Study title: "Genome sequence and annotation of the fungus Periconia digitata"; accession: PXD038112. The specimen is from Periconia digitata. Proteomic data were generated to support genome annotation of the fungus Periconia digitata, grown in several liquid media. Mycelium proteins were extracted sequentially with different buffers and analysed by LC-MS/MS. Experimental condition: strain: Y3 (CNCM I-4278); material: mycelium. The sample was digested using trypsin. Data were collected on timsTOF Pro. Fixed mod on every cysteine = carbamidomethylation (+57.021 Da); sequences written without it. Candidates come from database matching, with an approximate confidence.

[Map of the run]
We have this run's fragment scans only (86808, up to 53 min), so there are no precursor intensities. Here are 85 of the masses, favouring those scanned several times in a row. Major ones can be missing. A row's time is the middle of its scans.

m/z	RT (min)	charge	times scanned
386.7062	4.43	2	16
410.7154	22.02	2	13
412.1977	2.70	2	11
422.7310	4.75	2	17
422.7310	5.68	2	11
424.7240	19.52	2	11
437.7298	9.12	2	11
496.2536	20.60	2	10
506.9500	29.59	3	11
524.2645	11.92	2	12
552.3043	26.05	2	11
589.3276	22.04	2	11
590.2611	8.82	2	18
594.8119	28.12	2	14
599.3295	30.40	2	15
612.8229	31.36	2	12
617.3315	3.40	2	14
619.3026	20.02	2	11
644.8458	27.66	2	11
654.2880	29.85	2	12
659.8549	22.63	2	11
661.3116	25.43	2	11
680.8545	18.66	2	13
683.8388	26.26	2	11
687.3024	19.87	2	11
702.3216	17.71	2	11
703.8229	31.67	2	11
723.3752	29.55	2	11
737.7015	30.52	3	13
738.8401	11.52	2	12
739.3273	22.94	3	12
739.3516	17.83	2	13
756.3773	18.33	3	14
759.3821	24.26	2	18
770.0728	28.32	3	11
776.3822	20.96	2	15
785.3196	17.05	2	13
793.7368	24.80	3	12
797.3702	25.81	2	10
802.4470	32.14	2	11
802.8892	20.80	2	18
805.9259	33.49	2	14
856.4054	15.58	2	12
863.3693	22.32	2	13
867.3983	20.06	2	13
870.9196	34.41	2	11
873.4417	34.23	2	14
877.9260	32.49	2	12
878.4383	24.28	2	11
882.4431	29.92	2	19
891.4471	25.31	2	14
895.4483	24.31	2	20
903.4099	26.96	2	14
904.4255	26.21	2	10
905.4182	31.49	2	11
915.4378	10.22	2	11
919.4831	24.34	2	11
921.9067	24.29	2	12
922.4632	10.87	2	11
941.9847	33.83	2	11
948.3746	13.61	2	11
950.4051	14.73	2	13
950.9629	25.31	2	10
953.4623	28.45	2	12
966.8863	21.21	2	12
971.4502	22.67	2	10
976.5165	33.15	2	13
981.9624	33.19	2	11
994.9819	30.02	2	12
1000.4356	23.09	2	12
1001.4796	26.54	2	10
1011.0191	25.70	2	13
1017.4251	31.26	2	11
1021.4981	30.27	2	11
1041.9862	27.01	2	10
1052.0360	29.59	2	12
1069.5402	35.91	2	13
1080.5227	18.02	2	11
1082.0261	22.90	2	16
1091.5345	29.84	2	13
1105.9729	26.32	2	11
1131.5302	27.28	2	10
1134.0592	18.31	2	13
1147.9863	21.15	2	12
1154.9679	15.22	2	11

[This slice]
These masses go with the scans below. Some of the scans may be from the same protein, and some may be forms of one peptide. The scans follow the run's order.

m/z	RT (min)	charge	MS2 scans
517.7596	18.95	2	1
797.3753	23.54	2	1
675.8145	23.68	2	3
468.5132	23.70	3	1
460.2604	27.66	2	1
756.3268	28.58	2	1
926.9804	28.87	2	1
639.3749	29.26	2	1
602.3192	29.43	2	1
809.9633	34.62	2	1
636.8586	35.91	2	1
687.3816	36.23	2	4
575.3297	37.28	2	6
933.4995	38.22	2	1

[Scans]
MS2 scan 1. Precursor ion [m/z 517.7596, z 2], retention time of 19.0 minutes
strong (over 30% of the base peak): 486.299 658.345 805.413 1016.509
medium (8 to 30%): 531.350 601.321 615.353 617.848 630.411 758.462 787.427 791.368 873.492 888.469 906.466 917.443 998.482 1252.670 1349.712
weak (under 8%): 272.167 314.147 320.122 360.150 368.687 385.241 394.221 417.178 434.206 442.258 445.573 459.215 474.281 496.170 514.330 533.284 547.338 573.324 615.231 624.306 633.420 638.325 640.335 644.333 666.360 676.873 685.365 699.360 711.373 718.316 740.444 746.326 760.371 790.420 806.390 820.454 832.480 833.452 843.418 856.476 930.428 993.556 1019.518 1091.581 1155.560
Leading candidate: QTFGDTLPR
Conf.: 0.99
Peak labels:
  272.167 y2
  320.122 int. FGD
  360.150 b3-NH3
  417.178 b4-NH3
  434.206 b4
  486.299 y4
  601.321 y5
  640.335 y6-H2O
  658.345 y6
  746.326 b7-NH3
  805.413 y7
  888.469 y8-H2O
  906.466 y8

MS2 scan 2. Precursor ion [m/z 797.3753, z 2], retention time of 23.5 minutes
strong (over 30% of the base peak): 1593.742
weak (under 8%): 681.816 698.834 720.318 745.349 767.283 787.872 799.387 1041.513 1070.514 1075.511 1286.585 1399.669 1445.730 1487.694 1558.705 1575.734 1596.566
Leading candidate: GHLSEEEFVVYER
Conf.: 0.90
Peak labels:
  1070.514 y8
  1286.585 y10
  1399.669 y11

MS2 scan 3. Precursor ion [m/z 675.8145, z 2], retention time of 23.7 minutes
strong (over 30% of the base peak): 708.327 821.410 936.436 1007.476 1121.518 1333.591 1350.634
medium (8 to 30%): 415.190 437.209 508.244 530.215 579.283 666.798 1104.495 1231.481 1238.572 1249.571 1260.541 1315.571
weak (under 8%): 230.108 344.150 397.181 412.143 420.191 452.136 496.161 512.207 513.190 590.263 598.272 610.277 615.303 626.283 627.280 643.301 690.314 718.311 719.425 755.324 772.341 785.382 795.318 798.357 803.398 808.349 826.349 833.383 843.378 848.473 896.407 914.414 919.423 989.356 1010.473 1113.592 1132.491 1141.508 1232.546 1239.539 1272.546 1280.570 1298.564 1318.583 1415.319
Leading candidate: TQNADIEAAFDR
Conf.: 0.99
Peak labels:
  230.108 b2
  344.150 b3
  397.181 b4-H2O
  415.190 b4
  437.209 y3
  508.244 y4
  512.207 b5-H2O
  513.190 b5-NH3
  530.215 b5
  579.283 y5
  615.303 a6
  643.301 b6
  690.314 y6-H2O
  708.327 y6
  755.324 b7-NH3
  772.341 b7
  803.398 y7-H2O
  821.410 y7
  826.349 b8-NH3
  843.378 b8
  896.407 b9-H2O
  914.414 b9
  936.436 y8
  1007.476 y9
  1104.495 y10-NH3
  1121.518 y10
  1232.546 y11-NH3
  1249.571 y11

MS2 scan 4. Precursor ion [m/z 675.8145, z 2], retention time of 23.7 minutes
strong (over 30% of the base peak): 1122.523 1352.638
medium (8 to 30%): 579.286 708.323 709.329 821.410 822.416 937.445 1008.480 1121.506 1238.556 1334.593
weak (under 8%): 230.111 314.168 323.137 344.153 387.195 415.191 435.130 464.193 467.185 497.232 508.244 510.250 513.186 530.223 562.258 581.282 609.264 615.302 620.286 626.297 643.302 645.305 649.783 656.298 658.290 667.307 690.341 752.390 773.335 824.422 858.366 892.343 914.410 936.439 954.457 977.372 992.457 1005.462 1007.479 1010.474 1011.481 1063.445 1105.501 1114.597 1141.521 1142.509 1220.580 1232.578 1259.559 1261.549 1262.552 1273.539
Same precursor as scan 3 and at about the same time. The peaks in common include scan 3's b9, y4, y5, y6, y7, y8, y9 and y10.
Leading candidate: TQNADIEAAFDR
Conf.: 0.99
Peak labels:
  230.111 b2
  344.153 b3
  387.195 a4
  415.191 b4
  508.244 y4
  513.186 b5-NH3
  530.223 b5
  562.258 y5-NH3
  579.286 y5
  615.302 a6
  643.302 b6
  667.307 precursor-NH3^2
  708.323 y6
  821.410 y7
  914.410 b9
  936.439 y8
  1007.479 y9
  1121.506 y10
  1232.578 y11-NH3

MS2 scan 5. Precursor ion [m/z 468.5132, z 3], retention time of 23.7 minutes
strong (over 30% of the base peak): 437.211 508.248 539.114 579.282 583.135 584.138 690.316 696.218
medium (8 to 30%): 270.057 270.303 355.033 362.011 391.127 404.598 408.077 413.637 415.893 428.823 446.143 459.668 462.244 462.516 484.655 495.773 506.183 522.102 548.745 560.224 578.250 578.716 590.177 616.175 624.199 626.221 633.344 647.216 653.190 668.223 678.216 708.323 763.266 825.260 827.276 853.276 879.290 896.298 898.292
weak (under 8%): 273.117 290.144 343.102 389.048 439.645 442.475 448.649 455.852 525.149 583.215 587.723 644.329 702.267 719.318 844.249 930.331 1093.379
Against scan 3, the neutral mass is about 52.90 Da heavier. Shared peaks include scan 3's y3, y4, y5 and y6. Shifted by that mass: that scan's b6 to 696.218, b7 to 825.260, b8 to 896.298.
Leading candidate: TQNADIEAAFDR with an iron(III) ion in place of three protons (+52.911 Da) (unlocalised)
Conf.: 0.90
Peak labels:
  273.117 y2-NH3
  290.144 y2
  437.211 y3
  462.516 precursor-H2O^3
  508.248 y4
  578.716 y10-H2O^2
  579.282 y5
  583.135 b5
  587.723 y10^2
  668.223 a6
  678.216 b6-H2O
  690.316 y6-H2O
  696.218 b6
  702.267 precursor^2
  708.323 y6
  825.260 b7
  896.298 b8

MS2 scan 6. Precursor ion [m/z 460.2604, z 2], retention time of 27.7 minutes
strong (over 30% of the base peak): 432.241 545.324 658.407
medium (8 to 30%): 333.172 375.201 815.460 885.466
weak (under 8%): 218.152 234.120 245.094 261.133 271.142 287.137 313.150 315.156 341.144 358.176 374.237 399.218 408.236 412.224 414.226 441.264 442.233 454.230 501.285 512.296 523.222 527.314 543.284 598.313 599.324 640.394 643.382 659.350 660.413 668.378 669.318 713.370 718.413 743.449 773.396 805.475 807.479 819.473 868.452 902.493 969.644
Leading candidate: NFLIVDAK
Conf.: 0.99
Peak labels:
  234.120 a2
  333.172 y3
  358.176 b3-NH3
  374.237 int. FLI
  375.201 b3
  399.218 int. IVDA
  414.226 y4-H2O
  432.241 y4
  441.264 int. LIVD
  527.314 y5-H2O
  545.324 y5
  640.394 y6-H2O
  658.407 y6
  805.475 y7

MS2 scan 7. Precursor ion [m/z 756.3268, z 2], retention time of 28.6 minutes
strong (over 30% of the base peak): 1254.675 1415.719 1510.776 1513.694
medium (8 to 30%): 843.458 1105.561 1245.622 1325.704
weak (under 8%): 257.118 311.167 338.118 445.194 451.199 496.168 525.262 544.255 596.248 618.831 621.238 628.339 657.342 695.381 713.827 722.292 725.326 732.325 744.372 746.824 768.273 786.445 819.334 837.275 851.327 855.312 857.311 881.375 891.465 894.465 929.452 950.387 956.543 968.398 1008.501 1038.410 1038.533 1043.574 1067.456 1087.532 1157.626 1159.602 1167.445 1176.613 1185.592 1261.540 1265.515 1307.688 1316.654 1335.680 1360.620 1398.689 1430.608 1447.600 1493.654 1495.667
Leading candidate: not identified

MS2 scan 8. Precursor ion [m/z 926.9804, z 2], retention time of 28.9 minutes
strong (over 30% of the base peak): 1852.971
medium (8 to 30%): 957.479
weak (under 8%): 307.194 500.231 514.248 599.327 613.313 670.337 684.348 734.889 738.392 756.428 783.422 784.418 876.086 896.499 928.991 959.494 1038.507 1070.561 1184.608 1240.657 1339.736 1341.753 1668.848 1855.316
Leading candidate: AIAEEVGILPSHMATVSK
Conf.: 0.90
Peak labels:
  514.248 b5
  613.313 b6
  670.337 b7
  734.889 y14^2
  783.422 b8
  896.499 b9
  957.479 y9
  1070.561 y10
  1240.657 y12
  1339.736 y13
  1668.848 y16
  1852.971 precursor

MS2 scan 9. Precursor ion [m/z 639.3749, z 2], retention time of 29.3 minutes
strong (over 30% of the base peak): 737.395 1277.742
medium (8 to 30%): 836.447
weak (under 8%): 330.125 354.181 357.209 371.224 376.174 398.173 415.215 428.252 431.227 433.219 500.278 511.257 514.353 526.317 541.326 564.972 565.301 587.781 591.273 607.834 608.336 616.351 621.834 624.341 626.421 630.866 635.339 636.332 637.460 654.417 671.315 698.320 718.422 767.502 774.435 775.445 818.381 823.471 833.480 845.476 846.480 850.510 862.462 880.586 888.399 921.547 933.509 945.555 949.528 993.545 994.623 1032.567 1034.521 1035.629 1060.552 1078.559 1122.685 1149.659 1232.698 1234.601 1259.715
Leading candidate: KDIAILLINQH
Conf.: 0.99
Peak labels:
  357.209 b3
  398.173 y3
  428.252 b4
  511.257 y4
  541.326 b5
  624.341 y5
  626.421 a6
  630.866 precursor-NH3^2
  654.417 b6
  767.502 b7
  833.480 y7-NH3
  850.510 y7
  880.586 b8
  921.547 y8
  994.623 b9
  1122.685 b10
  1149.659 y10

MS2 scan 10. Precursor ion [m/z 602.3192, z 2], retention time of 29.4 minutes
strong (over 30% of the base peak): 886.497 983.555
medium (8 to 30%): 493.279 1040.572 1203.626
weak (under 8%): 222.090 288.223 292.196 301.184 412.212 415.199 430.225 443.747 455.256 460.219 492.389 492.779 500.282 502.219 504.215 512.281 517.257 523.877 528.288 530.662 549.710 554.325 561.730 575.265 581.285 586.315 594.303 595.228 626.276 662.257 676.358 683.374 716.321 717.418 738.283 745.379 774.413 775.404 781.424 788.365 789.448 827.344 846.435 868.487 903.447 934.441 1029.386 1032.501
Leading candidate: YGPPIFVEPGK
Conf.: 0.99
Peak labels:
  301.184 y3
  412.212 y4-H2O
  415.199 b4
  430.225 y4
  443.747 y8^2
  500.282 a5
  512.281 y5-NH3
  528.288 b5
  586.315 int. PIFVE
  676.358 y6
  683.374 int. PPIFVE
  774.413 b7
  789.448 y7
  868.487 y8-H2O
  886.497 y8
  903.447 b8
  983.555 y9
  1040.572 y10
  1203.626 precursor

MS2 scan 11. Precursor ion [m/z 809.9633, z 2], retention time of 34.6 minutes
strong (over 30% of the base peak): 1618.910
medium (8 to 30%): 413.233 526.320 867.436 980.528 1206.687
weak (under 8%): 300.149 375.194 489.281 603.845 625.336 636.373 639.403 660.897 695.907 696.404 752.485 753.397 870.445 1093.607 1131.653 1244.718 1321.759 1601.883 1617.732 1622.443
Leading candidate: DIAILLINQHIAER
Conf.: 0.99
Peak labels:
  300.149 b3
  375.194 y3
  413.233 b4
  526.320 b5
  603.845 y10^2
  625.336 y5
  639.403 b6
  695.907 y12^2
  752.485 b7
  753.397 y6
  867.436 y7
  980.528 y8
  1093.607 y9
  1131.653 b10
  1206.687 y10
  1244.718 b11
  1618.910 precursor

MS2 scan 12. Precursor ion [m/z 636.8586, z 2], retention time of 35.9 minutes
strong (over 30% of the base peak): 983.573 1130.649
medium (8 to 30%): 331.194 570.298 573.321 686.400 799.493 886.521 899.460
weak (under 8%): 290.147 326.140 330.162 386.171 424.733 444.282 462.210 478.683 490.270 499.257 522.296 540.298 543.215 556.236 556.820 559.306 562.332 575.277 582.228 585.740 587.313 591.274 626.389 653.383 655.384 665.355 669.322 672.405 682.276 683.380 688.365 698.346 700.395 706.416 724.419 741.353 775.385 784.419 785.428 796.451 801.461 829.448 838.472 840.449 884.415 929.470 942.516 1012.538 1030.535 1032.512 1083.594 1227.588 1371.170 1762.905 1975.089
Leading candidate: AAFPSLLEIPSK
Conf.: 0.99
Peak labels:
  290.147 b3
  331.194 y3
  444.282 y4
  540.298 int. PSLLE
  556.820 y10-H2O^2
  573.321 y5
  587.313 b6
  653.383 int. PSLLEI
  672.405 a7
  686.400 y6
  700.395 b7
  799.493 y7
  829.448 b8
  886.521 y8
  942.516 b9
  983.573 y9
  1130.649 y10

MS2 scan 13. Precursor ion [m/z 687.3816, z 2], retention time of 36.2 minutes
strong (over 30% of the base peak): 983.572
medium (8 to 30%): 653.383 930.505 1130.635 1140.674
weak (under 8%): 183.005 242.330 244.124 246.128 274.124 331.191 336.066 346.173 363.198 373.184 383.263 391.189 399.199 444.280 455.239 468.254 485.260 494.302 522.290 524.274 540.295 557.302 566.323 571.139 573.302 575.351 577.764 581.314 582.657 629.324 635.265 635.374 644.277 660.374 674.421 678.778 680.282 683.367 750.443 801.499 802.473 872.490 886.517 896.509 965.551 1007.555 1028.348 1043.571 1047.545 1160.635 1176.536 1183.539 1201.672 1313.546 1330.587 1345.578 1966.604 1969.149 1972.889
Relative to scan 12, the neutral mass is about 101.05 Da heavier. Recurring here: scan 12's y3, y4, y8, y9 and y10. Shifted by that mass: that scan's b3 to 391.189 (b4 here), b9 to 1043.571 (b10 here).
Leading candidate: TAAFPSLLEIPSK
Conf.: 0.99
Peak labels:
  244.124 b3
  331.191 y3
  363.198 a4
  373.184 b4-H2O
  391.189 b4
  444.280 y4
  540.295 int. PSLLE
  557.302 y10-NH3^2
  653.383 int. PSLLEI
  886.517 y8
  965.551 y9-H2O
  983.572 y9
  1043.571 b10
  1130.635 y10
  1201.672 y11

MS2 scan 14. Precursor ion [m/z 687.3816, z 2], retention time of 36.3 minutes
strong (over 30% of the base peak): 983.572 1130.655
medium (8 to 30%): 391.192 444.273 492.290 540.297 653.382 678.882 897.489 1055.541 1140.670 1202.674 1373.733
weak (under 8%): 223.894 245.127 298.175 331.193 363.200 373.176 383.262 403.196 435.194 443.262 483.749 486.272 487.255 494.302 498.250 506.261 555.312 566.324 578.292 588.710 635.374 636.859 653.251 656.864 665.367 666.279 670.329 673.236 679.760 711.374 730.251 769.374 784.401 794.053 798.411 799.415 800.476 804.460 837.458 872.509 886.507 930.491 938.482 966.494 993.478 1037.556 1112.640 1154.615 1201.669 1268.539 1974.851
Same precursor as scan 13 and at about the same time. The peaks in common include scan 13's b4, y3, y4, y8, y9, y10 and y11.
Leading candidate: TAAFPSLLEIPSK
Conf.: 0.99
Peak labels:
  245.127 int. FP
  298.175 int. PSL
  331.193 y3
  363.200 a4
  391.192 b4
  403.196 int. AFPS
  444.273 y4
  492.290 y9^2
  540.297 int. PSLLE
  555.312 y5-H2O
  636.859 y12^2
  653.382 int. PSLLEI
  678.882 precursor-NH3^2
  886.507 y8
  930.491 b9
  983.572 y9
  1112.640 y10-H2O
  1130.655 y10
  1201.669 y11

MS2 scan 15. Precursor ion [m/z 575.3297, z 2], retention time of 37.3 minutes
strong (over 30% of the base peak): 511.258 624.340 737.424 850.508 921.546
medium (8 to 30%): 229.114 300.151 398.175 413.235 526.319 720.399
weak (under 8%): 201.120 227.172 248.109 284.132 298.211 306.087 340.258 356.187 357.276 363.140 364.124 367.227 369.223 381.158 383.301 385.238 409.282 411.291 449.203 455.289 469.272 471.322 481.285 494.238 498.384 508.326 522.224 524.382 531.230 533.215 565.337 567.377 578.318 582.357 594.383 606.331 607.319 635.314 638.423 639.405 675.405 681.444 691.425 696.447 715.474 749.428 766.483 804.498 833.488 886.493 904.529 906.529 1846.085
Relative to scan 9, the neutral mass is about 128.09 Da lighter. Recurring here: scan 9's y3, y4, y5, y7 and y8. Moved by the same mass: that scan's b3 to 229.114 (b2 here), b5 to 413.235 (b4 here), b6 to 526.319 (b5 here), b7 to 639.405 (b6 here).
Leading candidate: DIAILLINQH
Conf.: 0.99
Peak labels:
  201.120 a2
  227.172 int. IL
  229.114 b2
  284.132 y2
  298.211 int. IAI
  300.151 b3
  340.258 int. ILL
  356.187 int. INQ
  385.238 a4
  398.175 y3
  411.291 int. IAIL
  413.235 b4
  469.272 int. LINQ
  494.238 y4-NH3
  511.258 y4
  526.319 b5
  607.319 y5-NH3
  624.340 y5
  639.405 b6
  720.399 y6-NH3
  737.424 y6
  833.488 y7-NH3
  850.508 y7
  904.529 y8-NH3
  921.546 y8

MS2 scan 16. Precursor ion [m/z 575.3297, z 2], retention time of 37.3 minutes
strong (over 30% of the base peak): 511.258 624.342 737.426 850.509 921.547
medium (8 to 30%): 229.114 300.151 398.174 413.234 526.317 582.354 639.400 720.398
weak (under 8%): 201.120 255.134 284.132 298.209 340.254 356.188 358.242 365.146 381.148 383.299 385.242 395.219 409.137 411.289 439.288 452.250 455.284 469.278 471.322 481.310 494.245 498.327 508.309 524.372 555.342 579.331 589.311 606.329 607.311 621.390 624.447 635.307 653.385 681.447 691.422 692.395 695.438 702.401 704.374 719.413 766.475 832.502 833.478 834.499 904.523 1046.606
The same precursor as scan 15 and at about the same time. Recurring here: scan 15's b6, y2, y3, y4, y5, y6, y7 and y8.
Leading candidate: DIAILLINQH
Conf.: 0.99
Peak labels:
  201.120 a2
  229.114 b2
  284.132 y2
  298.209 int. IAI
  300.151 b3
  340.254 int. ILL
  356.188 int. INQ
  381.148 y3-NH3
  385.242 a4
  395.219 b4-H2O
  398.174 y3
  411.289 int. IAIL
  413.234 b4
  498.327 a5
  508.309 b5-H2O
  511.258 y4
  526.317 b5
  607.311 y5-NH3
  621.390 b6-H2O
  624.342 y5
  639.400 b6
  720.398 y6-NH3
  737.426 y6
  833.478 y7-NH3
  850.509 y7
  904.523 y8-NH3
  921.547 y8

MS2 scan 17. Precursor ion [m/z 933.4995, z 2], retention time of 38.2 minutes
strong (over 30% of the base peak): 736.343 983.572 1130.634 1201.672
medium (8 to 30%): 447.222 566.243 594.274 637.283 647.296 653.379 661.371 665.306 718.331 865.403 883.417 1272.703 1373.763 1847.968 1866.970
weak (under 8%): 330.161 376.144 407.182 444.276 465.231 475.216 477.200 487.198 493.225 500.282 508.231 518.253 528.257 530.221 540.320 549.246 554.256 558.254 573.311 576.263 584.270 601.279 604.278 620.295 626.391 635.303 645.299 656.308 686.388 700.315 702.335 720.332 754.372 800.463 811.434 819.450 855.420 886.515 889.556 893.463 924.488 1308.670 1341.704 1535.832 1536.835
Against scan 13, this peptide measures about 492.24 Da heavier. The peaks in common include that scan's y4, y8, y9, y10 and y11. Moved by the same mass: scan 13's b3 to 736.343 (b7 here), b4 to 883.417 (b8 here).
Leading candidate: VETYTAAFPSLLEIPSK
Conf.: 0.99
Peak labels:
  330.161 b3
  444.276 y4
  465.231 a4
  475.216 b4-H2O
  493.225 b4
  573.311 y5
  576.263 b5-H2O
  594.274 b5
  647.296 b6-H2O
  653.379 int. PSLLEI
  665.306 b6
  718.331 b7-H2O
  736.343 b7
  819.450 y15^2
  855.420 a8
  865.403 b8-H2O
  883.417 b8
  886.515 y8
  924.488 precursor-H2O^2
  983.572 y9
  1130.634 y10
  1201.672 y11
  1272.703 y12
  1373.763 y13
  1536.835 y14

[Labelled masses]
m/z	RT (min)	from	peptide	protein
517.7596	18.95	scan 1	QTFGDTLPR	37S ribosomal protein Rsm22 (A0A9W4ULA2)
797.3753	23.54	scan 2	GHLSEEEFVVYER	37S ribosomal protein Rsm22 (A0A9W4ULA2)
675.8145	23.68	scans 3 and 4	TQNADIEAAFDR	V-type proton ATPase subunit F (A0A9W4UMN4)
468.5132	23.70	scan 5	TQNADIEAAFDR + an iron(III) ion in place of three protons (+52.911 Da) (site open)	V-type proton ATPase subunit F (A0A9W4UMN4)
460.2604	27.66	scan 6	NFLIVDAK	V-type proton ATPase subunit F (A0A9W4UMN4)
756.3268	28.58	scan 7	unknown	-
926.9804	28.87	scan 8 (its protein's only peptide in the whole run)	AIAEEVGILPSHMATVSK	P-type Na(+) transporter (A0A9W4UGL6) (rests on one peptide)
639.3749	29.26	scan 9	KDIAILLINQH	V-type proton ATPase subunit F (A0A9W4UMN4)
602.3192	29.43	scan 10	YGPPIFVEPGK	37S ribosomal protein Rsm22 (A0A9W4ULA2)
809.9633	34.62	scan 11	DIAILLINQHIAER	V-type proton ATPase subunit F (A0A9W4UMN4)
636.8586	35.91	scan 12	AAFPSLLEIPSK	V-type proton ATPase subunit F (A0A9W4UMN4)
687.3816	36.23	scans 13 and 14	TAAFPSLLEIPSK	V-type proton ATPase subunit F (A0A9W4UMN4)
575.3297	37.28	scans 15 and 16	DIAILLINQH	V-type proton ATPase subunit F (A0A9W4UMN4)
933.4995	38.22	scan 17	VETYTAAFPSLLEIPSK	V-type proton ATPase subunit F (A0A9W4UMN4)

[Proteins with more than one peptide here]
- Scans 1, 2 and 10: 3 peptides of 37S ribosomal protein Rsm22 (PDIGIT_LOCUS10062, A0A9W4ULA2). These scans cover residues 101-122 and 124-134 of its 788 residues.
- Scans 3, 4, 5, 6, 9, 11, 12, 13, 14, 15, 16 and 17: 8 peptides of V-type proton ATPase subunit F (PDIGIT_LOCUS10569, A0A9W4UMN4). These scans cover residues 43-62, 68-82 and 87-103 of its 124 residues.